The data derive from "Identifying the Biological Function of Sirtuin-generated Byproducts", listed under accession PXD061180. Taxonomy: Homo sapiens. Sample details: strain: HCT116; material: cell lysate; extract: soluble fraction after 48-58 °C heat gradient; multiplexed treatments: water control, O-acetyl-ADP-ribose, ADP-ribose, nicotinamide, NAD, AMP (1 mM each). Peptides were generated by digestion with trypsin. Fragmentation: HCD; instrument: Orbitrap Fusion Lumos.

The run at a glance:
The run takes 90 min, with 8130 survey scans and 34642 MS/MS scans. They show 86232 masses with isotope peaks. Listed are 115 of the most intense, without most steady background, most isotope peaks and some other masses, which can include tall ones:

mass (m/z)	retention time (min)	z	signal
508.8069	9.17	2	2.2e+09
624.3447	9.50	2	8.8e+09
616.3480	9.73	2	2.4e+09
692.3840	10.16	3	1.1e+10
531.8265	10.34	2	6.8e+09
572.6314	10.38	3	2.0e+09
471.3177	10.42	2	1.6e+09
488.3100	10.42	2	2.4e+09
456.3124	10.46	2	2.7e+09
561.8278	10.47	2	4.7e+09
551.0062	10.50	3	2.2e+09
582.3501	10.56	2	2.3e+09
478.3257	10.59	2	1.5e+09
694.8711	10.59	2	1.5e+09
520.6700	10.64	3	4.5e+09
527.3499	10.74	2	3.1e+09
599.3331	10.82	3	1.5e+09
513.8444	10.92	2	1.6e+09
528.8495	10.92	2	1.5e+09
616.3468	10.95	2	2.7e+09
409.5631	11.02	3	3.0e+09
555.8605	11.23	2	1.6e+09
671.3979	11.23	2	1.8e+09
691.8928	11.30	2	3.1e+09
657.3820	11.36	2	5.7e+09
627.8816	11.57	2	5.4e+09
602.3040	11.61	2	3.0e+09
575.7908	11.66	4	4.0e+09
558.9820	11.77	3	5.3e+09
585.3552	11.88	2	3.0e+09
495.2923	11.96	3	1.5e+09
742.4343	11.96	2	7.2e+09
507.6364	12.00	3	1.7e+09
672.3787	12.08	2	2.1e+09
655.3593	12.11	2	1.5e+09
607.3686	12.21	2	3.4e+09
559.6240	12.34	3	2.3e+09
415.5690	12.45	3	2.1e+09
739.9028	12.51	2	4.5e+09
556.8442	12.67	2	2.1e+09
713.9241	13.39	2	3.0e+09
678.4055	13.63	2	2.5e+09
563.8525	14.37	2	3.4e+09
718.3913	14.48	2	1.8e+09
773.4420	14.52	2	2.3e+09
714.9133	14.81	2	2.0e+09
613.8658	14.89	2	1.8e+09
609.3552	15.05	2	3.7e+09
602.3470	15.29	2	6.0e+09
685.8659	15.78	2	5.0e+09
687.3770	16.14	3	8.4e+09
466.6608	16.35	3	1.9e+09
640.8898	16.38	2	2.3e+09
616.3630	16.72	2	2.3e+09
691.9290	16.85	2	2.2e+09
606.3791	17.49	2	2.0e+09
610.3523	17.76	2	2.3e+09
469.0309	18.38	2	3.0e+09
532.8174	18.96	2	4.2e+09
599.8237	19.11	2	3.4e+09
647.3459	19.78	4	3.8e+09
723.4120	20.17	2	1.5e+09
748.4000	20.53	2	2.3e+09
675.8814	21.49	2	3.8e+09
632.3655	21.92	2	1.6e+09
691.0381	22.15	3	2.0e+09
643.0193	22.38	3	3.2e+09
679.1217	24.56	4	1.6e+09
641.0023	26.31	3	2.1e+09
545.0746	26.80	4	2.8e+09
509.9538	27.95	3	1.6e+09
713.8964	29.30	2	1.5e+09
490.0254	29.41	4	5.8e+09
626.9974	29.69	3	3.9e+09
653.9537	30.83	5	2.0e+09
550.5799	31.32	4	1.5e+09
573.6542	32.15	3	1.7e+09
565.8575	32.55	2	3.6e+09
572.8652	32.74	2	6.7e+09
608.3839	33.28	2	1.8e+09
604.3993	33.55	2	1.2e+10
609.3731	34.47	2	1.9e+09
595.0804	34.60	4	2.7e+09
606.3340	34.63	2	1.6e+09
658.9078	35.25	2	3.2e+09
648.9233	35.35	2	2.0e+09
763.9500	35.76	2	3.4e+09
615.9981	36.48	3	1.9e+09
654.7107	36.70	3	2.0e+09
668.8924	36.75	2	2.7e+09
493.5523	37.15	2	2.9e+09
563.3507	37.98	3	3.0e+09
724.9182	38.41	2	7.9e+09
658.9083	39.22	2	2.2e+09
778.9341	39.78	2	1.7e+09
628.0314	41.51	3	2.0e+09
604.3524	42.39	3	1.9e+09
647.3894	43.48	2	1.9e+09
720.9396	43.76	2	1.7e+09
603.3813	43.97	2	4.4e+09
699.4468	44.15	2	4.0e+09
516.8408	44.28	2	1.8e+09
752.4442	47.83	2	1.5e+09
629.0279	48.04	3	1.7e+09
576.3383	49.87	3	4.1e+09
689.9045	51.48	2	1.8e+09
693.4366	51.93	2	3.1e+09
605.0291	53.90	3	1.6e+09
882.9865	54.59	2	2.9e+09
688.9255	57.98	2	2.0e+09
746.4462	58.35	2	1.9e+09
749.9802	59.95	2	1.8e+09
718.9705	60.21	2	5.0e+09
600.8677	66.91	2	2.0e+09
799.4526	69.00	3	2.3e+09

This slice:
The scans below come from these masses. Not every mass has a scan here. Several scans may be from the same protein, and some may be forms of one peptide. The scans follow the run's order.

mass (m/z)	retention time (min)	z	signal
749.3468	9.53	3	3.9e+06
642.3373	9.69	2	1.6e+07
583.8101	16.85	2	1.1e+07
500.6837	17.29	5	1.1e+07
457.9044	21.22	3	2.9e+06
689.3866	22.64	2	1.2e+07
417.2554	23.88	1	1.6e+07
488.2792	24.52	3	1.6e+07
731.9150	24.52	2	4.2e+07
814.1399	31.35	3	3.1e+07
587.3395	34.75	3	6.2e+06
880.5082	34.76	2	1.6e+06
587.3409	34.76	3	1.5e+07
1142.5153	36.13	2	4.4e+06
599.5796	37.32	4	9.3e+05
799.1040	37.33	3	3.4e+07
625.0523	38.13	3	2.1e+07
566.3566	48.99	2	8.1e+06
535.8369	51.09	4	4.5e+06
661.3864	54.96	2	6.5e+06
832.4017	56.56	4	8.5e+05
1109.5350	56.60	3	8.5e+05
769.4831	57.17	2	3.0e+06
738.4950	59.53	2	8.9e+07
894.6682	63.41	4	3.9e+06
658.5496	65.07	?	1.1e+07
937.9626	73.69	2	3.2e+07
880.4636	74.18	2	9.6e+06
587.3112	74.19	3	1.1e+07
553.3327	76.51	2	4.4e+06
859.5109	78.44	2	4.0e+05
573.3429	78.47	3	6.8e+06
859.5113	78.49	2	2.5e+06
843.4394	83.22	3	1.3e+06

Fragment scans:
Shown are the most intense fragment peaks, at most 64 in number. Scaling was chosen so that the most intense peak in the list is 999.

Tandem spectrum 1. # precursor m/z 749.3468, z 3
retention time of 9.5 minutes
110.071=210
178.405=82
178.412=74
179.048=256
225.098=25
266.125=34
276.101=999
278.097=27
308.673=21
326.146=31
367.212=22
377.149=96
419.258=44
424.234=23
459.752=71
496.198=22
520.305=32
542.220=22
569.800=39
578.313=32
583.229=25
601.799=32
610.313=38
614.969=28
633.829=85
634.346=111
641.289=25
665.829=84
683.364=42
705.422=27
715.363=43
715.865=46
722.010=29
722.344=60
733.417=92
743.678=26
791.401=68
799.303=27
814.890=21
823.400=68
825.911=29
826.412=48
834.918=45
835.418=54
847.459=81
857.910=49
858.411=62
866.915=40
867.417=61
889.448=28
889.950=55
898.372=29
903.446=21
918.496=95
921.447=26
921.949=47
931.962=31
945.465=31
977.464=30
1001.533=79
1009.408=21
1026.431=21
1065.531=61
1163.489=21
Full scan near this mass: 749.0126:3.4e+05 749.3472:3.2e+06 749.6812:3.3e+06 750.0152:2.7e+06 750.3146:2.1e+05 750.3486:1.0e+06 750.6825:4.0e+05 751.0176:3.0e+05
Peak labels: 110.071 (Imm-H), 179.048 (y(1)), 225.098 (int(SH)), 266.125 (int(HQ)), 276.101 (y(2)), 326.146 (int(SHT)), 377.149 (y(3)), 419.258 (b(1)), 496.198 (y(4)-H2O), 520.305 (b(2)), 583.229 (y(5)-H2O), 601.799 (b(8)++), 634.346 (b(3)), 665.829 (b(9)++), 705.422 (a(4)), 715.363 (b(10)++), 715.865 (b(10)++ isotope), 733.417 (b(4)), 743.678 (precursor-NH3+++), 799.303 (y(7)-H2O), 814.890 (b(12)-NH3++), 823.400 (b(12)++), 847.459 (b(5)), 857.910 (b(13)-H2O++), 858.411 (b(13)-H2O++ isotope), 866.915 (b(13)++), 867.417 (b(13)++ isotope), 898.372 (y(8)-H2O), 918.496 (b(6)), 977.464 (b(15)-NH3++), 1001.533 (b(7)-CH4SO), 1026.431 (y(9)-H2O), 1065.531 (b(7)), 1163.489 (y(10)-H2O)
Peptide: (tmtpro)-NTNVNAM(ox)HQVTDSHTPC(cam)
Confidence in the match: near certain, 99%
Alternatives: -

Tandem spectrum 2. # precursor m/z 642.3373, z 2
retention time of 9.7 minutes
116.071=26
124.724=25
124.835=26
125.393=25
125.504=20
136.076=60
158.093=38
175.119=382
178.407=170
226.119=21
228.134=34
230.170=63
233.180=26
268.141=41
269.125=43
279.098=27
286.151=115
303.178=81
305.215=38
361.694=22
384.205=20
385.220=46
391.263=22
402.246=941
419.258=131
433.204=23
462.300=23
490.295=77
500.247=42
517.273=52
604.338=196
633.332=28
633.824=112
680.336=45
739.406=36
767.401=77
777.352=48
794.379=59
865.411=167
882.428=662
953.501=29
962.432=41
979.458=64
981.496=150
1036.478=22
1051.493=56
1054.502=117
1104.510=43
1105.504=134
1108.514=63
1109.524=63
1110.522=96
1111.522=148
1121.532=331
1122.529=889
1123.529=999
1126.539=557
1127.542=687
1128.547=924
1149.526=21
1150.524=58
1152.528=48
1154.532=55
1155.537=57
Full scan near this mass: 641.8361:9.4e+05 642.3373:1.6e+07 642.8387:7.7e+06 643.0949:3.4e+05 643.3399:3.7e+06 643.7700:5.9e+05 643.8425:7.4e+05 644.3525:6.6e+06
Peak labels: 136.076 (Imm-Y), 158.093 (y(1)-NH3), 175.119 (y(1)), 286.151 (y(2)-NH3), 303.178 (y(2)), 305.215 (tag ion), 385.220 (y(3)-NH3), 391.263 (a(1)), 402.246 (y(3)), 419.258 (b(1)), 462.300 (a(2)), 490.295 (b(2)), 500.247 (y(4)-NH3), 517.273 (y(4)), 604.338 (b(3)), 633.332 (precursor-H2O++), 633.824 (precursor-NH3++), 680.336 (y(5)), 739.406 (a(4)), 767.401 (b(4)), 777.352 (y(6)-NH3), 794.379 (y(6)), 865.411 (y(7)), 882.428 (b(5)), 953.501 (a(6)), 981.496 (b(6))
Peptide: (tmtpro)-NANYDVQR
Confidence in the match: near certain, 99%
Alternatives: -

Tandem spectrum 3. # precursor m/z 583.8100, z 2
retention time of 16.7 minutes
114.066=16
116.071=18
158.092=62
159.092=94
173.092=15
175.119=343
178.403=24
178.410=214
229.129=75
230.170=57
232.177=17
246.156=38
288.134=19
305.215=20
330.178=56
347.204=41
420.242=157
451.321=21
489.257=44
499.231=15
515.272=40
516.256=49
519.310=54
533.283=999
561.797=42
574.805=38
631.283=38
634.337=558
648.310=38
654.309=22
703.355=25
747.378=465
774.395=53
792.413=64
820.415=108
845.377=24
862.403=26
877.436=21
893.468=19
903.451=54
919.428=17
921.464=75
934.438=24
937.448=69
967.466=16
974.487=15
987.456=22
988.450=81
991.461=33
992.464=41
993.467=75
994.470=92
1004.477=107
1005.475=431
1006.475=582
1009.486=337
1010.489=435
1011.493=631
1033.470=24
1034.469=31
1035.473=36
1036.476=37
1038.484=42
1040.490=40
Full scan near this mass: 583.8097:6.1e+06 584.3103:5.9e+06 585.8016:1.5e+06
Peak labels: 158.092 (y(1)-NH3), 159.092 (Imm-W), 173.092 (int(TA)), 175.119 (y(1)), 229.129 (y(2)-NH3), 246.156 (y(2)), 288.134 (int(WT)), 305.215 (tag ion), 330.178 (y(3)-NH3), 347.204 (y(3)), 420.242 (b(1)), 515.272 (y(4)-H2O), 516.256 (y(4)-NH3), 519.310 (b(2)), 533.283 (y(4)), 574.805 (precursor-H2O++), 631.283 (y(5)-NH3), 634.337 (b(3)), 648.310 (y(5)), 747.378 (y(6)), 820.415 (b(4)), 893.468 (a(5)), 903.451 (b(5)-H2O), 921.464 (b(5)), 974.487 (b(6)-H2O)
Peptide: (tmtpro)-DVDWTAR
Confidence in the match: near certain, 99%
Alternatives: -

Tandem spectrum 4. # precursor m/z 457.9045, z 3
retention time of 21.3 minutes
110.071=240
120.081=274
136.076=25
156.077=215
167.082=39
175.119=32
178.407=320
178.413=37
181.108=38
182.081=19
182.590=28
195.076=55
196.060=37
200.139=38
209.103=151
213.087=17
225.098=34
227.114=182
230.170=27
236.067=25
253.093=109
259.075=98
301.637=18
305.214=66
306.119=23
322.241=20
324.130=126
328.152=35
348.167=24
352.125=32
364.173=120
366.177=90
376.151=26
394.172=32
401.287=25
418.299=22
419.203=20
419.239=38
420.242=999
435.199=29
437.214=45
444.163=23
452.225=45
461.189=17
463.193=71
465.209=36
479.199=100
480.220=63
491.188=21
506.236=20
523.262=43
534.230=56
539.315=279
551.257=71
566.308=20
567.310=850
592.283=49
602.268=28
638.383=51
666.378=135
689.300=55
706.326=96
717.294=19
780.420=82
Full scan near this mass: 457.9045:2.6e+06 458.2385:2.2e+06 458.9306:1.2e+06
Peak labels: 110.071 (Imm-H), 120.081 (Imm-F), 156.077 (y(1)), 182.590 (y(3)++), 209.103 (y(2)-H2O), 225.098 (int(DH-CO)), 227.114 (y(2)), 253.093 (int(DH)), 305.214 (tag ion), 324.130 (int(DHA)), 364.173 (y(3)), 366.177 (int(LDH)), 420.242 (b(1)), 437.214 (int(LDHA)), 452.225 (precursor-NH3+++), 461.189 (y(4)-H2O), 479.199 (y(4)), 480.220 (int(NLDH)), 539.315 (a(2)), 567.310 (b(2)), 592.283 (y(5)), 638.383 (a(3)), 666.378 (b(3)), 689.300 (y(6)-NH3), 706.326 (y(6)), 780.420 (b(4))
Peptide: (tmtpro)-DFVNLDHAH
Confidence in the match: near certain, 99%
Alternatives: -

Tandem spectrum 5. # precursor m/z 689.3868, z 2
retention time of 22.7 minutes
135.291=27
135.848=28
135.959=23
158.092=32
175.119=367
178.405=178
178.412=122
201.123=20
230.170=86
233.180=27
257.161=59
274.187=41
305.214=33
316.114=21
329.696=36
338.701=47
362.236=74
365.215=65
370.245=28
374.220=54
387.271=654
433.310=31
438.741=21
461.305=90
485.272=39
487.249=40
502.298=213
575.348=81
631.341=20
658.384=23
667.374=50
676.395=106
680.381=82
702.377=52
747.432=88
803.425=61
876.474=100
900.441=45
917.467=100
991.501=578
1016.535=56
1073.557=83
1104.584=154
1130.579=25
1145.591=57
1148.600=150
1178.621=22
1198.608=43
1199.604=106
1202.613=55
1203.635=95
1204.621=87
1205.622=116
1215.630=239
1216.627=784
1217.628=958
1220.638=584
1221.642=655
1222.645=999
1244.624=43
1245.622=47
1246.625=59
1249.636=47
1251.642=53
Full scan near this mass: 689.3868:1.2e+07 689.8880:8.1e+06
Peak labels: 158.092 (y(1)-NH3), 175.119 (y(1)), 257.161 (y(2)-NH3), 274.187 (y(2)), 305.214 (tag ion), 316.114 (int(AED)), 362.236 (b(1)), 370.245 (y(3)-NH3), 387.271 (y(3)), 433.310 (a(2)), 461.305 (b(2)), 485.272 (y(4)-NH3), 502.298 (y(4)), 575.348 (b(3)), 631.341 (y(5)), 658.384 (b(4)-H2O), 676.395 (b(4)), 680.381 (precursor-H2O++), 702.377 (y(6)), 747.432 (b(5)), 803.425 (y(7)), 876.474 (b(6)), 900.441 (y(8)-NH3), 917.467 (y(8)), 991.501 (b(7)), 1016.535 (y(9)), 1104.584 (b(8))
Peptide: (tmtpro)-GVNTAEDLVR
Confidence in the match: near certain, 99%
Alternatives: -

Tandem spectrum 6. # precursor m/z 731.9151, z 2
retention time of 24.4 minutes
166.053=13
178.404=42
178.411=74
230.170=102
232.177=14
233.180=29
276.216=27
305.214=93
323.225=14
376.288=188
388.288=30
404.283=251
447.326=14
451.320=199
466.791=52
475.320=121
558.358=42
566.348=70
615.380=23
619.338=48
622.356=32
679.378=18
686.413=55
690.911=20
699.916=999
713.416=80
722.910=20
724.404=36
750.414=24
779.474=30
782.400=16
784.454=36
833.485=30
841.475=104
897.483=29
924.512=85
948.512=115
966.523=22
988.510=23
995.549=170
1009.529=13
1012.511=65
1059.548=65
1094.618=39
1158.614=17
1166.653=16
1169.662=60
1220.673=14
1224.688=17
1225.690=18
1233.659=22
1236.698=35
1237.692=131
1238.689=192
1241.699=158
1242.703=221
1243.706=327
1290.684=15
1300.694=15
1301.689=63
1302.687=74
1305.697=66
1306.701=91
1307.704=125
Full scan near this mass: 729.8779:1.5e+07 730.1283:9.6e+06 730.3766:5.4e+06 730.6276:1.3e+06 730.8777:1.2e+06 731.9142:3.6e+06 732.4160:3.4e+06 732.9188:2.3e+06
Peak labels: 305.214 (tag ion), 376.288 (a(1)), 404.283 (b(1)), 447.326 (a(2)), 451.320 (y(1)), 475.320 (b(2)), 558.358 (b(3)-CH4SO), 566.348 (y(2)), 615.380 (b(4)-CH4SO), 622.356 (b(3)), 679.378 (b(4)), 686.413 (b(5)-CH4SO), 699.916 (precursor-CH4SO++), 713.416 (y(3)), 722.910 (precursor-H2O++), 750.414 (b(5)), 784.454 (y(4)), 833.485 (b(6)-CH4SO), 841.475 (y(5)), 897.483 (b(6)), 924.512 (y(6)-CH4SO), 948.512 (b(7)-CH4SO), 988.510 (y(6)), 995.549 (y(7)-CH4SO), 1012.511 (b(7)), 1059.548 (y(7))
Peptide: (tmtpro)-VAM(ox)GAFDK(tmtpro)
Confidence in the match: near certain, 99%
Alternatives: -

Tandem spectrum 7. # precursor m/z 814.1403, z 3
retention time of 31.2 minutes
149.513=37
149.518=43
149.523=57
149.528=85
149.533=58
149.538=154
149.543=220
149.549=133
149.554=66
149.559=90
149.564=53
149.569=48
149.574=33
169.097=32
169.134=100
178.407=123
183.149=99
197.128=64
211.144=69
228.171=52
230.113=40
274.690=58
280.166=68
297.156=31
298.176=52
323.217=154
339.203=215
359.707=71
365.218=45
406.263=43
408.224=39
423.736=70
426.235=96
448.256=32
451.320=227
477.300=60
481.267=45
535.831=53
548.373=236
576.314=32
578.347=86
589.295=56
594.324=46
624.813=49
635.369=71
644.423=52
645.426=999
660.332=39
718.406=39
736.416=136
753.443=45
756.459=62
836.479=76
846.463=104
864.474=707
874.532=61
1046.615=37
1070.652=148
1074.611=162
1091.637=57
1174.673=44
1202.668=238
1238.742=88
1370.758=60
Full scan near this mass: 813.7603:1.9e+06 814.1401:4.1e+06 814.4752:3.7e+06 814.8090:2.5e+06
Peak labels: 169.097 (int(PA)), 169.134 (int(PV-CO)), 183.149 (int(PL-CO)), 197.128 (int(PV)), 211.144 (int(PL)), 230.113 (int(TQ)), 274.690 (y(2)++), 280.166 (int(PVT-H2O)), 297.156 (int(QPA)), 298.176 (int(PVT)), 323.217 (y(3)++), 339.203 (int(QPL)), 365.218 (int(PAPV)), 406.263 (b(1)), 426.235 (int(PVTQ)), 451.320 (y(1)), 477.300 (b(2)), 535.831 (y(7)++), 548.373 (y(2)), 578.347 (b(3)), 594.324 (int(PAPVTQ)), 635.369 (b(4)), 645.426 (y(3)), 718.406 (b(5)-H2O), 736.416 (b(5)), 756.459 (y(4)-NH3), 836.479 (a(6)), 846.463 (b(6)-H2O), 864.474 (b(6)), 874.532 (y(5)), 1046.615 (a(8)), 1070.652 (y(7)), 1074.611 (b(8)), 1174.673 (a(9)), 1202.668 (b(9)), 1238.742 (y(9)), 1370.758 (b(11))
Peptide: (tmtpro)-TATGTQPLQPAPVTQPPK(tmtpro)
Confidence in the match: near certain, 99%
Alternatives: -

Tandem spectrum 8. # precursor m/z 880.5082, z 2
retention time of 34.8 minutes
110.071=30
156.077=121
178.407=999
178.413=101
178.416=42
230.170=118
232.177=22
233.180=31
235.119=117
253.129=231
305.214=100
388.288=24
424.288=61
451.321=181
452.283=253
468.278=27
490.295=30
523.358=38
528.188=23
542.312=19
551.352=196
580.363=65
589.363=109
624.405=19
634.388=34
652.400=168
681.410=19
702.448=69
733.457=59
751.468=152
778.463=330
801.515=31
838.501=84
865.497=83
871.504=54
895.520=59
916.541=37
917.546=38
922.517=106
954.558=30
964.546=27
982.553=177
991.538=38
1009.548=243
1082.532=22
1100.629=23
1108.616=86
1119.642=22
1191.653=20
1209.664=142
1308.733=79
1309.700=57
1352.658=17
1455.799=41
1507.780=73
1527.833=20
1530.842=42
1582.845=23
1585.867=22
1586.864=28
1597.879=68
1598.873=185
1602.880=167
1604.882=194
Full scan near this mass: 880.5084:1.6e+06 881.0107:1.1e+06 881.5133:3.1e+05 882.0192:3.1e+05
Peak labels: 305.214 (tag ion), 424.288 (a(1)), 451.321 (y(1)), 452.283 (b(1)), 523.358 (a(2)), 551.352 (b(2)), 580.363 (y(2)), 624.405 (a(3)), 634.388 (b(3)-H2O), 652.400 (b(3)), 681.410 (y(3)), 733.457 (b(4)-H2O), 751.468 (b(4)), 778.463 (y(4)), 838.501 (b(5)), 865.497 (y(5)), 871.504 (precursor-H2O++), 895.520 (b(6)), 922.517 (y(6)), 954.558 (a(7)), 964.546 (b(7)-H2O), 982.553 (b(7)), 991.538 (y(7)-H2O), 1009.548 (y(7)), 1108.616 (y(8)), 1191.653 (y(9)-H2O), 1209.664 (y(9)), 1308.733 (y(10)), 1309.700 (b(10))
Peptide: (tmtpro)-FVTVSGSPTEK(tmtpro)
Confidence in the match: near certain, 99%
Alternatives: -

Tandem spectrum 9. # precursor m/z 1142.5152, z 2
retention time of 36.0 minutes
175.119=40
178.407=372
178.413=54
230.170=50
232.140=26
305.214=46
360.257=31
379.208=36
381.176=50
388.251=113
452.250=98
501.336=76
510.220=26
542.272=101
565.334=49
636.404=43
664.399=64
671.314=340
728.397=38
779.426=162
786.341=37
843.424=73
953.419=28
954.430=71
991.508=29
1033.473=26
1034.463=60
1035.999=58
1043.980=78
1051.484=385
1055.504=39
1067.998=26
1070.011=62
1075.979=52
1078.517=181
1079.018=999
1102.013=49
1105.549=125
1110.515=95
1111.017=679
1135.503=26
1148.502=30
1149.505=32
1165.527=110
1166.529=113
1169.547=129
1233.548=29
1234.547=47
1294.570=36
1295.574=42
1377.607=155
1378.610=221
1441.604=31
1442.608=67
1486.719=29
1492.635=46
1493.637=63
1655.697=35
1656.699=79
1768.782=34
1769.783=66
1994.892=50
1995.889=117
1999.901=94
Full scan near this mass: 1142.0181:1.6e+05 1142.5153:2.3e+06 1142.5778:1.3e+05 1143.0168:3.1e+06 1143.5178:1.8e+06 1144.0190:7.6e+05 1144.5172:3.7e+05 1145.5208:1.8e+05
Peak labels: 175.119 (y(1)), 232.140 (y(2)), 305.214 (tag ion), 379.208 (y(3)), 381.176 (int(PPAD)), 452.250 (b(1)), 501.336 (b(2)-CH4SO), 510.220 (int(PPADE)), 542.272 (y(4)), 565.334 (b(2)), 664.399 (b(3)-CH4SO), 671.314 (y(5)), 728.397 (b(3)), 779.426 (b(4)-CH4SO), 786.341 (y(6)), 843.424 (b(4)), 954.430 (y(8)), 1033.473 (y(9)-H2O), 1034.463 (y(9)-NH3), 1051.484 (y(9)), 1055.504 (b(6)-CH4SO), 1110.515 (precursor-CH4SO++), 1148.502 (y(10)-NH3), 1149.505 (y(10)-NH3 isotope), 1165.527 (y(10)), 1166.529 (y(10) isotope), 1169.547 (b(7)-CH4SO), 1233.548 (b(7)), 1294.570 (y(11)), 1295.574 (y(11) isotope), 1377.607 (y(12)-CH4SO), 1378.610 (y(12)-CH4SO isotope), 1441.604 (y(12)), 1492.635 (y(13)-CH4SO), 1493.637 (y(13)-CH4SO isotope), 1655.697 (y(14)-CH4SO), 1768.782 (y(15)-CH4SO), 1769.783 (y(15)-CH4SO isotope)
Peptide: (tmtpro)-M(ox)LYDM(ox)ENPPADEYFGR
Confidence in the match: near certain, 99%
Alternatives: -

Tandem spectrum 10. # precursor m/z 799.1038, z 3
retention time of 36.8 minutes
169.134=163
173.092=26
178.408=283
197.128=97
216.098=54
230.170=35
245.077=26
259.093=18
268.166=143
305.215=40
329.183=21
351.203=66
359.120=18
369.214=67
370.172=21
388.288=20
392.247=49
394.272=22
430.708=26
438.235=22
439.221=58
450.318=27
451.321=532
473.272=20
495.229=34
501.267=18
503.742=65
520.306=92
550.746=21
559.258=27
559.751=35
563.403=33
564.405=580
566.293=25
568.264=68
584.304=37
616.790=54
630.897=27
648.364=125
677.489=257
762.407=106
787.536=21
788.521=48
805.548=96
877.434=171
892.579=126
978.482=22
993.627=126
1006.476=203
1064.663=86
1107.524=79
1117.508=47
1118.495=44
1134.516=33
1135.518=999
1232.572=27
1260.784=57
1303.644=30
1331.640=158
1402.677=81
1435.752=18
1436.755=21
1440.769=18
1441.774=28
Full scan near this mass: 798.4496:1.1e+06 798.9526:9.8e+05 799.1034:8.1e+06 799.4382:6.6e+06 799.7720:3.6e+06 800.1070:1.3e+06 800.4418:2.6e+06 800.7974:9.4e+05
Peak labels: 169.134 (int(PV-CO)), 173.092 (int(AT)), 197.128 (int(PV)), 216.098 (int(SQ)), 245.077 (int(DE)), 259.093 (int(EE)), 268.166 (int(PVA)), 305.215 (tag ion), 329.183 (int(SQL)), 359.120 (int(NDE)), 369.214 (int(PVAT)), 392.247 (b(1)), 451.321 (y(1)), 520.306 (b(2)), 564.405 (y(2)), 584.304 (int(PVATSQ)), 630.897 (y(9)++), 648.364 (b(3)), 677.489 (y(3)), 762.407 (b(4)), 787.536 (y(4)-H2O), 788.521 (y(4)-NH3), 805.548 (y(4)), 877.434 (b(5)), 892.579 (y(5)), 978.482 (a(6)), 993.627 (y(6)), 1006.476 (b(6)), 1064.663 (y(7)), 1107.524 (a(7)), 1117.508 (b(7)-H2O), 1118.495 (b(7)-NH3), 1135.518 (b(7)), 1232.572 (b(8)), 1260.784 (y(9)), 1303.644 (a(9)), 1331.640 (b(9)), 1402.677 (b(10))
Peptide: (tmtpro)-SQQNDEEPVATSQLLK(tmtpro)
Confidence in the match: near certain, 99%
Alternatives: -

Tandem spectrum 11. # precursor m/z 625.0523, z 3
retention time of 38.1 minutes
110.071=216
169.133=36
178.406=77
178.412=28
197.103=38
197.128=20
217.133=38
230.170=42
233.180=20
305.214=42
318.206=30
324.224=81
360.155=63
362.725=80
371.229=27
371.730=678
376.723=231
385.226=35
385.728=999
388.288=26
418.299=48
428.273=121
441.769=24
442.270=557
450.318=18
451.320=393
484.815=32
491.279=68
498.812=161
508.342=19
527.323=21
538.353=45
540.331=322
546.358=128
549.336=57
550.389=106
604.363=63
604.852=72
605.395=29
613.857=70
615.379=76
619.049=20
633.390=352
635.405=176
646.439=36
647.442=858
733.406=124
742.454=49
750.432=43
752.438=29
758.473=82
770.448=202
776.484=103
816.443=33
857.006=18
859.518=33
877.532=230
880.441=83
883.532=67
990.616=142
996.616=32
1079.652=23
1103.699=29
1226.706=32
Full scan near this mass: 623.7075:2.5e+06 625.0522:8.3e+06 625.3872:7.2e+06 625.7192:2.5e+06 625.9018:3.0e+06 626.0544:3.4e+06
Peak labels: 110.071 (Imm-H), 169.133 (int(PV-CO)), 197.128 (int(PV)), 305.214 (tag ion), 324.224 (y(3)++), 376.723 (b(4)-H2O++), 385.728 (b(4)++), 418.299 (b(1)), 442.270 (b(5)++), 451.320 (y(1)), 498.812 (b(6)++), 540.331 (b(7)-H2O++), 546.358 (b(2)), 549.336 (b(7)++), 550.389 (y(2)), 604.852 (b(8)-H2O++), 605.395 (a(3)), 613.857 (b(8)++), 615.379 (b(3)-H2O), 619.049 (precursor-H2O+++), 633.390 (b(3)), 647.442 (y(3)), 742.454 (a(4)), 752.438 (b(4)-H2O), 758.473 (y(4)-H2O), 770.448 (b(4)), 776.484 (y(4)), 859.518 (y(5)-H2O), 877.532 (y(5)), 883.532 (b(5)), 990.616 (y(6)), 996.616 (b(6)), 1079.652 (b(7)-H2O), 1103.699 (y(7)), 1226.706 (b(8))
Peptide: (tmtpro)-LQSHLLTEPVK(tmtpro)
Confidence in the match: near certain, 99%
Alternatives: -

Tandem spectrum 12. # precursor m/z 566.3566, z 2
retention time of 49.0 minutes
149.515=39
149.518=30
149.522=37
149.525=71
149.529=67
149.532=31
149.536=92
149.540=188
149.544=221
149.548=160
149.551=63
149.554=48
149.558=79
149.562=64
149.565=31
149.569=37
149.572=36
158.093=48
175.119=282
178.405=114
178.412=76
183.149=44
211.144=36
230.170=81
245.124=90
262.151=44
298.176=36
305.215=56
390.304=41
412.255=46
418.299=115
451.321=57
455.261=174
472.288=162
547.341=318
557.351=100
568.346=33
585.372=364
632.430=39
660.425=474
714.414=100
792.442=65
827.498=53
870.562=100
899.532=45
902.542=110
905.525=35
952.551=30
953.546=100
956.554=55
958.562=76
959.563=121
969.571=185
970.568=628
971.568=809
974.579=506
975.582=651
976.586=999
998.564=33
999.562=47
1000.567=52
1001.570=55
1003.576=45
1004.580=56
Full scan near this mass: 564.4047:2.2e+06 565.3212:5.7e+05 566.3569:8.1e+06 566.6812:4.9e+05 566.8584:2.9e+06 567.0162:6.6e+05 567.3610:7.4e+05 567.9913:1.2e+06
Peak labels: 158.093 (y(1)-NH3), 175.119 (y(1)), 245.124 (y(2)-NH3), 262.151 (y(2)), 298.176 (int(PLS)), 305.215 (tag ion), 390.304 (a(1)), 418.299 (b(1)), 455.261 (y(4)-NH3), 472.288 (y(4)), 547.341 (b(2)), 557.351 (precursor-H2O++), 568.346 (y(5)-NH3), 585.372 (y(5)), 632.430 (a(3)), 660.425 (b(3)), 714.414 (y(6)), 870.562 (b(5))
Peptide: (tmtpro)-LELPLSR
Confidence in the match: very likely, 95%
Alternatives: -

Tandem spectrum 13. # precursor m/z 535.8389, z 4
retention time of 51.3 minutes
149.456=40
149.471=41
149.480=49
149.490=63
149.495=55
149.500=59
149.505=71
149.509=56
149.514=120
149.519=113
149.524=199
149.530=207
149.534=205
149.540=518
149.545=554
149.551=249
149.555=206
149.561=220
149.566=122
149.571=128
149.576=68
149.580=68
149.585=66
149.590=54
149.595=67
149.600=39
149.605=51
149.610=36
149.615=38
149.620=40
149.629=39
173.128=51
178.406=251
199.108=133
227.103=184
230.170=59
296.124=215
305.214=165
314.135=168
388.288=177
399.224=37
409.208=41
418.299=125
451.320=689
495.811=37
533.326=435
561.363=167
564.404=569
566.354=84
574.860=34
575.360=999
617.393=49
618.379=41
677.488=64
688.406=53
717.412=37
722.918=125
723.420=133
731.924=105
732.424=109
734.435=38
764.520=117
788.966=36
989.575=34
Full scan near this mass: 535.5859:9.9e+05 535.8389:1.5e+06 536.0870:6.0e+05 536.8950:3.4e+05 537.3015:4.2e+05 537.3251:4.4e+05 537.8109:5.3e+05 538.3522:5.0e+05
Peak labels: 296.124 (int(PES-H2O)), 305.214 (tag ion), 314.135 (int(PES)), 418.299 (b(1)), 451.320 (y(1)), 495.811 (y(6)++), 533.326 (b(2)), 564.404 (y(2)), 566.354 (b(5)-H2O++), 575.360 (b(5)++), 617.393 (int(PSK(tmtpro))), 677.488 (y(3)), 688.406 (b(7)++), 717.412 (b(4)), 722.918 (b(8)-H2O++), 723.420 (b(8)-H2O++ isotope), 731.924 (b(8)++), 732.424 (int(DPSK(tmtpro))), 764.520 (y(4))
Peptide: (tmtpro)-IDPSK(tmtpro)PESILK(tmtpro) at M+1
Confidence in the match: near certain, 99%
Alternatives: -

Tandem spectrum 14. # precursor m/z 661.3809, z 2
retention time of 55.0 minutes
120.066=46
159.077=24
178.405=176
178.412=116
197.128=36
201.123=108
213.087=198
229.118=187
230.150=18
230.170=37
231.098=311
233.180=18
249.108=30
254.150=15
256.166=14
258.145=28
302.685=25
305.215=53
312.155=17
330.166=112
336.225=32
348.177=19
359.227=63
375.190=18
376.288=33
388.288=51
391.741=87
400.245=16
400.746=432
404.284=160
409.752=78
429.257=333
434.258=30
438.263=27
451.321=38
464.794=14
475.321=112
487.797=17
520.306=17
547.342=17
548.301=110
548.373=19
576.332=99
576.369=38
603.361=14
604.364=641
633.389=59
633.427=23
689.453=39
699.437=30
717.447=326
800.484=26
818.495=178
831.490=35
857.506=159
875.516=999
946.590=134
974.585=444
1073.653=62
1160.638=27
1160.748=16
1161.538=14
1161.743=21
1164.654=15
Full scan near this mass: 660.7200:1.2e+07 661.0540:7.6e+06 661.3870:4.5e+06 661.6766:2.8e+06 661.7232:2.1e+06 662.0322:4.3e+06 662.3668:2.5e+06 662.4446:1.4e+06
Peak labels: 120.066 (y(1)), 159.077 (int(TG)), 201.123 (int(VE-CO)), 229.118 (int(VE)), 231.098 (y(2)-H2O), 249.108 (y(2)), 256.166 (int(GVV)), 258.145 (int(TGV)), 305.215 (tag ion), 330.166 (y(3)-H2O), 348.177 (y(3)), 376.288 (a(1)), 404.284 (b(1)), 475.321 (b(2)), 576.369 (a(3)), 604.364 (b(3)), 689.453 (a(4)), 699.437 (b(4)-H2O), 717.447 (b(4)), 800.484 (b(5)-H2O), 818.495 (b(5)), 857.506 (b(6)-H2O), 875.516 (b(6)), 946.590 (a(7)), 974.585 (b(7)), 1073.653 (b(8))
Peptide: (tmtpro)-VAEITGVVET
Confidence in the match: near certain, 99%
Alternatives: -

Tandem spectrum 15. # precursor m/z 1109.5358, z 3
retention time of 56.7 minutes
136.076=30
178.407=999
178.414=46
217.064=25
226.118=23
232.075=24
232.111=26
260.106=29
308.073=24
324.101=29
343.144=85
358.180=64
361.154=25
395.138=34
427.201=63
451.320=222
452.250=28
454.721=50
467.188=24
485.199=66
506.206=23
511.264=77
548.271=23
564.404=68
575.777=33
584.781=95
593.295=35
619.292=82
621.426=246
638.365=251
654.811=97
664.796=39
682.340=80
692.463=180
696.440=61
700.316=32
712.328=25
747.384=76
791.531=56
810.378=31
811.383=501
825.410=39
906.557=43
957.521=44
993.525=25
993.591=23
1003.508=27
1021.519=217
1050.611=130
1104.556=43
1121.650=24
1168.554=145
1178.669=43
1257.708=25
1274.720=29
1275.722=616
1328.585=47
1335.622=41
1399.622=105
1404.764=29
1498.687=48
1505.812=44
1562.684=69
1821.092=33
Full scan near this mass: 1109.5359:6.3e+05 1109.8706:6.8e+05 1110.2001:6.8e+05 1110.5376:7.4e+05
Peak labels: 136.076 (Imm-Y), 226.118 (int(PGA)), 232.075 (int(C(cam)A)), 232.111 (int(C(cam)V-CO)), 260.106 (int(C(cam)V)), 308.073 (int(M(ox)C(cam))), 324.101 (int(YC(cam))), 343.144 (int(C(cam)VT-H2O)), 358.180 (int(PLM(ox))), 361.154 (int(C(cam)VT)), 395.138 (int(C(cam)AY)), 451.320 (y(1)), 452.250 (b(1)), 485.199 (int(PGAGSD)), 564.404 (y(2)), 621.426 (y(3)), 638.365 (y(11)++), 682.340 (b(3)), 692.463 (y(4)), 747.384 (b(4)-CH4SO), 791.531 (y(5)), 811.383 (b(4)), 906.557 (y(6)), 957.521 (b(6)-CH4SO), 993.525 (a(6)), 993.591 (y(7)), 1003.508 (b(6)-H2O), 1021.519 (b(6)), 1050.611 (y(8)), 1104.556 (b(7)-CH4SO), 1121.650 (y(9)), 1168.554 (b(7)), 1178.669 (y(10)), 1257.708 (y(11)-H2O), 1275.722 (y(11)), 1328.585 (b(8)), 1335.622 (b(9)-CH4SO), 1399.622 (b(9)), 1404.764 (y(12)), 1498.687 (b(10)-CH4SO), 1505.812 (y(13)), 1562.684 (b(10))
Peptide: (tmtpro)-M(ox)TEEPLM(ox)C(cam)AYC(cam)VTEPGAGSDVAGIK(tmtpro)
Confidence in the match: near certain, 99%
Alternatives: -

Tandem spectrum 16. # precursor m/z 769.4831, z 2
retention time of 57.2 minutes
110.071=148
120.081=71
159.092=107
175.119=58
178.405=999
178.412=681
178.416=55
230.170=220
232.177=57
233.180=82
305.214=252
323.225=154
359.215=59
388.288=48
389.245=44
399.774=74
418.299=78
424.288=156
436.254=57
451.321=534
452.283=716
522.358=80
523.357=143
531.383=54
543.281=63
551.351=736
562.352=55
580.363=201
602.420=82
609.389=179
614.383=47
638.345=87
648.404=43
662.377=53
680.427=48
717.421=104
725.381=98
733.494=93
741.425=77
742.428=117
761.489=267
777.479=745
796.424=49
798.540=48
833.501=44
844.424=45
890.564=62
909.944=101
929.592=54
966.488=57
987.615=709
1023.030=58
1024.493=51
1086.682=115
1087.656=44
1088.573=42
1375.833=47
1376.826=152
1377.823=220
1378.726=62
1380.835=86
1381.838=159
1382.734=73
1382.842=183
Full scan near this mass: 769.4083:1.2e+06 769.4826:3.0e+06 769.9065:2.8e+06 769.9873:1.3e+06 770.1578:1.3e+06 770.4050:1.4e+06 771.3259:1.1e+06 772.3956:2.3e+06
Peak labels: 120.081 (Imm-F), 305.214 (tag ion), 389.245 (y(5)++), 424.288 (a(1)), 451.321 (y(1)), 452.283 (b(1)), 522.358 (y(2)), 523.357 (a(2)), 551.351 (b(2)), 609.389 (y(3)), 648.404 (b(3)), 680.427 (y(4)), 733.494 (a(4)), 761.489 (b(4)), 777.479 (y(5)), 890.564 (y(6)), 987.615 (y(7)), 1086.682 (y(8)), 1087.656 (b(8))
Peptide: (tmtpro)-FVPLPASAK(tmtpro)
Confidence in the match: near certain, 99%
Alternatives: -

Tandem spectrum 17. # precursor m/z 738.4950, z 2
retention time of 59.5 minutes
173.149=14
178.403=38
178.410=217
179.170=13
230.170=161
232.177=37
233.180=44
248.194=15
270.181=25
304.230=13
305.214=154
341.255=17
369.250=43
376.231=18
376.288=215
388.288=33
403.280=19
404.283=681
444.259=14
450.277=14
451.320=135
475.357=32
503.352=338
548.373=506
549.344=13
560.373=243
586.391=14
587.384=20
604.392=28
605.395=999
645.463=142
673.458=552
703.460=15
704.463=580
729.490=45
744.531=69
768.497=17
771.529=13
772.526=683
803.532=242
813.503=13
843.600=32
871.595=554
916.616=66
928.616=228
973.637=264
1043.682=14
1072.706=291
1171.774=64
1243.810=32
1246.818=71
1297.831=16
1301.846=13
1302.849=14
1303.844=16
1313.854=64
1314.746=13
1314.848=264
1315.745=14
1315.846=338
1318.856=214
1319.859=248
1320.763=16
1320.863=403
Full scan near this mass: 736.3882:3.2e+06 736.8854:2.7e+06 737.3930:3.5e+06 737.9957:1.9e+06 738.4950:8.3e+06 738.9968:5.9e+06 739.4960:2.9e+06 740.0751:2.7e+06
Peak labels: 270.181 (int(VGL)), 305.214 (tag ion), 369.250 (int(VGLV)), 376.288 (a(1)), 404.283 (b(1)), 451.320 (y(1)), 475.357 (a(2)), 503.352 (b(2)), 548.373 (y(2)), 560.373 (b(3)), 587.384 (y(3)-H2O), 605.395 (y(3)), 645.463 (a(4)), 673.458 (b(4)), 704.463 (y(4)), 729.490 (precursor-H2O++), 744.531 (a(5)), 772.526 (b(5)), 803.532 (y(5)), 843.600 (a(6)), 871.595 (b(6)), 916.616 (y(6)), 928.616 (b(7)), 973.637 (y(7)), 1072.706 (y(8))
Peptide: (tmtpro)-VVGLVVGPK(tmtpro)
Confidence in the match: near certain, 99%
Alternatives: -

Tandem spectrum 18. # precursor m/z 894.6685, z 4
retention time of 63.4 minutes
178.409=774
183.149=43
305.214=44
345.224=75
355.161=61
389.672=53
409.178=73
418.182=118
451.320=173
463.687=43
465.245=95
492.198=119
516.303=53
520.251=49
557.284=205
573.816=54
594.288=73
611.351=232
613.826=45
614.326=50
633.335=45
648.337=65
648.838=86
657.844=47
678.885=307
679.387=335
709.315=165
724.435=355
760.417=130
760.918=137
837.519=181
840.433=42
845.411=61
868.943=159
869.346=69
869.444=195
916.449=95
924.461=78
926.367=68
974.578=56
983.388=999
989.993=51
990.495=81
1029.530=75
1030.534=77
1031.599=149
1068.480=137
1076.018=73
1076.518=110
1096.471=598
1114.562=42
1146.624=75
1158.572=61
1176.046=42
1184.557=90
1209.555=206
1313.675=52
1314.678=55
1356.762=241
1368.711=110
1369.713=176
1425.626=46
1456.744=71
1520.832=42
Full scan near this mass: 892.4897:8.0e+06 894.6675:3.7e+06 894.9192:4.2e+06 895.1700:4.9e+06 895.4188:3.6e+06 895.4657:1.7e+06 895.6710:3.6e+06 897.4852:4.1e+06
Peak labels: 305.214 (tag ion), 451.320 (y(1)), 465.245 (b(1)), 516.303 (y(6)++), 520.251 (int(PLDGH)), 573.816 (y(7)++), 594.288 (b(2)), 611.351 (y(2)), 633.335 (int(PLDGHI)), 678.885 (y(9)++), 679.387 (y(9)++ isotope), 709.315 (b(3)), 724.435 (y(3)), 760.417 (y(10)++), 760.918 (y(10)++ isotope), 837.519 (y(4)), 840.433 (y(11)++), 868.943 (y(12)++), 869.346 (b(4)), 869.444 (y(12)++ isotope), 924.461 (y(13)-NH3++), 926.367 (b(5)), 974.578 (y(5)), 983.388 (b(6)), 989.993 (y(14)++), 990.495 (y(14)++ isotope), 1031.599 (y(6)), 1068.480 (a(7)), 1076.018 (y(16)++), 1076.518 (y(16)++ isotope), 1096.471 (b(7)), 1146.624 (y(7)), 1209.555 (b(8)), 1356.762 (y(9)), 1425.626 (b(10))
Peptide: (tmtpro)-C(cam)EDC(cam)GGLLSEGDNQGC(cam)YPLDGHILC(cam)K(tmtpro)
Confidence in the match: near certain, 99%
Alternatives: -
Another precursor seems to contribute: (tmtpro)-HLGSQGGGDLSPLELADVNGDGLR, 3+, precursor 894.46. Ions: 345.224 (y(3)), 845.411 (y(8)), 916.449 (y(9)), 1029.530 (y(10)), 1158.572 (y(11)), 1313.675 (b(11)), 1368.711 (y(13))

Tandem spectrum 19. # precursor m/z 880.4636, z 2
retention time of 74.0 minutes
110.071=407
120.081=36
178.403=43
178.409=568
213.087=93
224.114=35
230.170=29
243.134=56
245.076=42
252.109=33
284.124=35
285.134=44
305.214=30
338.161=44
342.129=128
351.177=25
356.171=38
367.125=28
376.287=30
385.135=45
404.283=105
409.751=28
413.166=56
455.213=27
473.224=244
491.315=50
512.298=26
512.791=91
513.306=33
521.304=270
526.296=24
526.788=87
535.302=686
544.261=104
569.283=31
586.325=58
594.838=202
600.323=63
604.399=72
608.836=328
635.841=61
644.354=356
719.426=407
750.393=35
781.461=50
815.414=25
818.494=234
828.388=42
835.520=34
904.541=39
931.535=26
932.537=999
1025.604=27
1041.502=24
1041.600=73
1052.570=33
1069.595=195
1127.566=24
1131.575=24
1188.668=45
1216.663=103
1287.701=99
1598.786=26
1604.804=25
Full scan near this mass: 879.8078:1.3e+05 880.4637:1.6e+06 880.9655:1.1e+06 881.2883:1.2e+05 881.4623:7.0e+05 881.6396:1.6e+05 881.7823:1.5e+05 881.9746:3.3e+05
Peak labels: 110.071 (Imm-H), 120.081 (Imm-F), 213.087 (int(PD)), 224.114 (int(NH-CO)), 243.134 (y(2)-H2O), 245.076 (int(DE)), 252.109 (int(NH)), 284.124 (int(APD)), 285.134 (int(HF)), 305.214 (tag ion), 342.129 (int(PDE)), 351.177 (int(VNH)), 356.171 (int(HFA)), 376.287 (a(1)), 404.283 (b(1)), 413.166 (int(APDE)), 455.213 (y(4)-H2O), 473.224 (y(4)), 491.315 (b(2)), 526.296 (b(7)-H2O++), 526.788 (b(7)-NH3++), 535.302 (b(7)++), 544.261 (y(5)), 600.323 (b(8)-NH3++), 604.399 (b(3)), 608.836 (b(8)++), 635.841 (b(9)-NH3++), 644.354 (b(9)++), 719.426 (b(4)), 750.393 (b(11)++), 818.494 (b(5)), 828.388 (y(7)), 904.541 (a(6)), 932.537 (b(6)), 1041.502 (y(9)), 1041.600 (a(7)), 1052.570 (b(7)-NH3), 1069.595 (b(7)), 1188.668 (a(8)), 1216.663 (b(8)), 1287.701 (b(9))
Peptide: (tmtpro)-VSLDVNHFAPDEL
Confidence in the match: near certain, 99%
Alternatives: -

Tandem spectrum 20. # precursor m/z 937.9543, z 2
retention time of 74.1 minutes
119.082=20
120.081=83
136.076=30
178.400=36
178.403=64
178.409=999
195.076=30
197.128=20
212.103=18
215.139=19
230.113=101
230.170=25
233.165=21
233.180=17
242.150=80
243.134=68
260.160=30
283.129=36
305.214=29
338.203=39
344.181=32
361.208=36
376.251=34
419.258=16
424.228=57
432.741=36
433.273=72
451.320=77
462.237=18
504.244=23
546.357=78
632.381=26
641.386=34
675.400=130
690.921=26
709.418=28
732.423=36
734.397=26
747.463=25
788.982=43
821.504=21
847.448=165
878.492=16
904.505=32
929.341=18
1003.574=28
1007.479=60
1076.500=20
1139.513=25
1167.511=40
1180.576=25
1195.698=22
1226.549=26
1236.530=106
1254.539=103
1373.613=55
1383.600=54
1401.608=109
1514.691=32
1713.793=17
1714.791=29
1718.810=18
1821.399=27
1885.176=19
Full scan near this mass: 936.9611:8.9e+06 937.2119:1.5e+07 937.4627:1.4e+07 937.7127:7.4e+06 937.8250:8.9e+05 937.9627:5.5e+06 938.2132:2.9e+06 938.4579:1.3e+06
Peak labels: 120.081 (Imm-F), 242.150 (y(2)-H2O), 243.134 (y(2)-NH3), 260.160 (y(2)), 305.214 (tag ion), 344.181 (y(3)-NH3), 361.208 (y(3)), 433.273 (b(1)), 546.357 (b(2)), 675.400 (b(3)), 732.423 (b(4)), 847.448 (b(5)), 1007.479 (b(6)), 1139.513 (a(7)), 1167.511 (b(7)), 1226.549 (a(8)), 1236.530 (b(8)-H2O), 1254.539 (b(8)), 1373.613 (a(9)), 1383.600 (b(9)-H2O), 1401.608 (b(9)), 1514.691 (b(10))
Peptide: (tmtpro)-QLEGDC(cam)C(cam)SFITQL
Confidence in the match: near certain, 99%
Alternatives: -

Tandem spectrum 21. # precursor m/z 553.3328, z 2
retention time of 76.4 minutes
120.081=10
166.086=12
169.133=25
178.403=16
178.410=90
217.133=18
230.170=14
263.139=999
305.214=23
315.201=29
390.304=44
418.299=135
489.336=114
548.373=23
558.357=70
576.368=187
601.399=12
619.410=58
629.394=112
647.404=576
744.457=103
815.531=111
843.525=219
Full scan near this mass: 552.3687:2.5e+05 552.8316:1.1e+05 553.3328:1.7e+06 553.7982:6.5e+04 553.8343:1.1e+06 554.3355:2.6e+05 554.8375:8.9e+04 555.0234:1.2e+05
Peak labels: 120.081 (Imm-F), 166.086 (y(1)), 263.139 (y(2)), 305.214 (tag ion), 390.304 (a(1)), 418.299 (b(1)), 489.336 (b(2)), 548.373 (a(3)), 558.357 (b(3)-H2O), 576.368 (b(3)), 619.410 (a(4)), 629.394 (b(4)-H2O), 647.404 (b(4)), 744.457 (b(5)), 815.531 (a(6)), 843.525 (b(6))
Peptide: (tmtpro)-LASAPVPF
Confidence in the match: near certain, 99%
Alternatives: -

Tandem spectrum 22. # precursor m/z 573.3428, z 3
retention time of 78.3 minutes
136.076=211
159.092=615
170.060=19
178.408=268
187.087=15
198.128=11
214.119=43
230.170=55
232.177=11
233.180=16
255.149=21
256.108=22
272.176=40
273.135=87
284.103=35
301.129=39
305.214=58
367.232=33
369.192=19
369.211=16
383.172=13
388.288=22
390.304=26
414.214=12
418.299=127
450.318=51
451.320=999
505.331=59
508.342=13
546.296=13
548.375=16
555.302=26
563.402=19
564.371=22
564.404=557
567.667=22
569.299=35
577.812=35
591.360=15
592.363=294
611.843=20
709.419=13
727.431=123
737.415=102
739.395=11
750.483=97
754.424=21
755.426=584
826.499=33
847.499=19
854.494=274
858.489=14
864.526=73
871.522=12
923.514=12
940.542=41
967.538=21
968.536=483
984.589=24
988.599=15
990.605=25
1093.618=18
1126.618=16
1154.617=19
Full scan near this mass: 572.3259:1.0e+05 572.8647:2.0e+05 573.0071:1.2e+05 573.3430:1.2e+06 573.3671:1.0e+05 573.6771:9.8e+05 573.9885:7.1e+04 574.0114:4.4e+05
Peak labels: 136.076 (Imm-Y), 159.092 (Imm-W), 214.119 (int(VN)), 273.135 (int(NW-CO)), 301.129 (int(NW)), 305.214 (tag ion), 367.232 (y(3)-NH3++), 390.304 (a(1)), 414.214 (int(NWI)), 418.299 (b(1)), 451.320 (y(1)), 505.331 (b(2)), 564.371 (a(3)), 564.404 (y(2)), 567.667 (precursor-NH3+++), 592.363 (b(3)), 727.431 (a(4)), 737.415 (b(4)-H2O), 750.483 (y(3)), 755.426 (b(4)), 826.499 (a(5)), 847.499 (y(4)-NH3), 854.494 (b(5)), 864.526 (y(4)), 940.542 (a(6)), 968.536 (b(6)), 1126.618 (a(7)), 1154.617 (b(7))
Peptide: (tmtpro)-ISSYVNWIK(tmtpro)
Confidence in the match: near certain, 99%
Alternatives: -

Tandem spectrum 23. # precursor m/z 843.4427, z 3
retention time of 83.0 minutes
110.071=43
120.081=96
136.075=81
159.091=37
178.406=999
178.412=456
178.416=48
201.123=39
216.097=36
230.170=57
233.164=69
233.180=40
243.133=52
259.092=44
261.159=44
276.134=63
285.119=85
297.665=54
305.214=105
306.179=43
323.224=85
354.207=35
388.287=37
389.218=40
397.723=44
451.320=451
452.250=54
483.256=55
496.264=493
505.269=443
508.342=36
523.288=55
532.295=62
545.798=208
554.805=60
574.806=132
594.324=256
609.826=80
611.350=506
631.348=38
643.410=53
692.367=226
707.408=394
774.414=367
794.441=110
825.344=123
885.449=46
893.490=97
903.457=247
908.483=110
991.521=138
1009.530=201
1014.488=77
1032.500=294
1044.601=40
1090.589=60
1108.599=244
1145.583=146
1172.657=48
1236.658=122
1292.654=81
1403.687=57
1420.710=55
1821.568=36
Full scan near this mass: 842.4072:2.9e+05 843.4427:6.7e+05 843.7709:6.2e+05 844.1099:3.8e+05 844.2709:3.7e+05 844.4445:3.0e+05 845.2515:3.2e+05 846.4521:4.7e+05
Peak labels: 120.081 (Imm-F), 136.075 (Imm-Y), 201.123 (int(IS)), 216.097 (int(NT)), 233.164 (int(FL-CO)), 243.133 (int(LE)), 259.092 (int(EE)), 261.159 (int(FL)), 276.134 (int(QF)), 297.665 (y(2)-NH3++), 305.214 (tag ion), 306.179 (y(2)++), 389.218 (int(QFL)), 451.320 (y(1)), 452.250 (b(1)), 523.288 (b(2)), 594.324 (b(3)), 611.350 (y(2)), 643.410 (b(4)-CH4SO), 707.408 (b(4)), 774.414 (y(3)), 794.441 (b(5)), 885.449 (y(4)-H2O), 903.457 (y(4)), 908.483 (b(6)), 991.521 (b(7)-H2O), 1009.530 (b(7)), 1014.488 (y(5)-H2O), 1032.500 (y(5)), 1044.601 (b(8)-CH4SO), 1090.589 (b(8)-H2O), 1108.599 (b(8)), 1145.583 (y(6)), 1172.657 (b(9)-CH4SO), 1236.658 (b(9)), 1292.654 (y(7)), 1403.687 (y(8)-NH3), 1420.710 (y(8))
Peptide: (tmtpro)-M(ox)AAISNTVQFLEEYC(cam)K(tmtpro)
Confidence in the match: near certain, 99%
Alternatives: -

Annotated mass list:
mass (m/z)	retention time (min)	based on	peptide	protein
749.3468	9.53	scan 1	(tmtpro)-NTNVNAM(ox)HQVTDSHTPC(cam)	URI1
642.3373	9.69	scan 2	(tmtpro)-NANYDVQR	MESD
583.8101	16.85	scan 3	(tmtpro)-DVDWTAR	PDCD2L
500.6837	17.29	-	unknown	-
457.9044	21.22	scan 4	(tmtpro)-DFVNLDHAH	PDCD2L
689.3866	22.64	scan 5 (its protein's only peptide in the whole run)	(tmtpro)-GVNTAEDLVR	CRLF3 (rests on one peptide)
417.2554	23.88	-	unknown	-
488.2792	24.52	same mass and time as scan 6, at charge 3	(tmtpro)-VAM(ox)GAFDK(tmtpro)	ACADM
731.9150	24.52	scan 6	(tmtpro)-VAM(ox)GAFDK(tmtpro)	ACADM
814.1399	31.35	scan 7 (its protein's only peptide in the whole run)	(tmtpro)-TATGTQPLQPAPVTQPPK(tmtpro)	RABGAP1L (rests on one peptide)
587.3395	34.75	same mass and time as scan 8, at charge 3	(tmtpro)-FVTVSGSPTEK(tmtpro)	MESD
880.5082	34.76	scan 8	(tmtpro)-FVTVSGSPTEK(tmtpro)	MESD
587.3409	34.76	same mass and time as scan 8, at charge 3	(tmtpro)-FVTVSGSPTEK(tmtpro)	MESD
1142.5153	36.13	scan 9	(tmtpro)-M(ox)LYDM(ox)ENPPADEYFGR	LPP
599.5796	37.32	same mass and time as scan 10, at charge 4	(tmtpro)-SQQNDEEPVATSQLLK(tmtpro)	UBR4
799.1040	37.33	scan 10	(tmtpro)-SQQNDEEPVATSQLLK(tmtpro)	UBR4
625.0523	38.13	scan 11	(tmtpro)-LQSHLLTEPVK(tmtpro)	TRIM16
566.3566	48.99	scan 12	(tmtpro)-LELPLSR	MEX3D
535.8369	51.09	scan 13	(tmtpro)-IDPSK(tmtpro)PESILK(tmtpro) at M+1	MESD
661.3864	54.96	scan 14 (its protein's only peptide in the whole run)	(tmtpro)-VAEITGVVET	RTF1 (rests on one peptide)
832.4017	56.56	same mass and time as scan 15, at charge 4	(tmtpro)-M(ox)TEEPLM(ox)C(cam)AYC(cam)VTEPGAGSDVAGIK(tmtpro)	ACADM
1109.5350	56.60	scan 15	(tmtpro)-M(ox)TEEPLM(ox)C(cam)AYC(cam)VTEPGAGSDVAGIK(tmtpro)	ACADM
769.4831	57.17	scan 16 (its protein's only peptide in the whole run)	(tmtpro)-FVPLPASAK(tmtpro)	TAPBP (rests on one peptide)
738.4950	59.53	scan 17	(tmtpro)-VVGLVVGPK(tmtpro)	MEX3D (or a close relative)
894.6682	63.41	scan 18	(tmtpro)-C(cam)EDC(cam)GGLLSEGDNQGC(cam)YPLDGHILC(cam)K(tmtpro)	LPP
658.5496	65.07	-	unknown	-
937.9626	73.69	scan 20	(tmtpro)-QLEGDC(cam)C(cam)SFITQL	UBR4
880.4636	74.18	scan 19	(tmtpro)-VSLDVNHFAPDEL	HSPB1
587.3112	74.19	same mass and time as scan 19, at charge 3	(tmtpro)-VSLDVNHFAPDEL	HSPB1
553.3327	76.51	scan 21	(tmtpro)-LASAPVPF	UBR4
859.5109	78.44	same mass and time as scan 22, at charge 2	(tmtpro)-ISSYVNWIK(tmtpro)	UBR4
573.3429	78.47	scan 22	(tmtpro)-ISSYVNWIK(tmtpro)	UBR4
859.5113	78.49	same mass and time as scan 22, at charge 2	(tmtpro)-ISSYVNWIK(tmtpro)	UBR4
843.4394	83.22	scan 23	(tmtpro)-M(ox)AAISNTVQFLEEYC(cam)K(tmtpro)	TRIM16 (or a close relative)

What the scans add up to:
- Scans 2, 8 and 13: 3 peptides of LRP chaperone MESD (MESD, Q14696). These scans cover residues 96-106, 117-127 and 142-149 of its 234 residues.
- Scans 3 and 4: 2 peptides of Programmed cell death protein 2-like (PDCD2L, Q9BRP1). These scans cover residues 155-161 and 200-208 of its 358 residues.
- Scans 6 and 15: 2 peptides of Medium-chain specific acyl-CoA dehydrogenase, mitochondrial (ACADM, P11310). These scans cover residues 149-173 and 272-279 of its 421 residues.
- Scans 9 and 18: 2 peptides of Lipoma-preferred partner (LPP, Q93052). These scans cover residues 400-415 and 569-594 of its 612 residues.
- Scans 10, 20, 21 and 22: 4 peptides of E3 ubiquitin-protein ligase UBR4 (UBR4, Q5T4S7). These scans cover residues 1047-1055, 1945-1952, 2613-2625 and 3111-3126 of its 5183 residues.
- Scans 11 and 23: 2 peptides of Tripartite motif-containing protein 16 (TRIM16, O95361). These scans cover residues 114-124 and 272-287 of its 564 residues. 1 of the peptides could also come from a close relative.
- Scans 12 and 17: 2 peptides of RNA-binding protein MEX3D (MEX3D, Q86XN8). These scans cover residues 284-292 and 525-531 of its 651 residues. 1 of the peptides could also come from a close relative.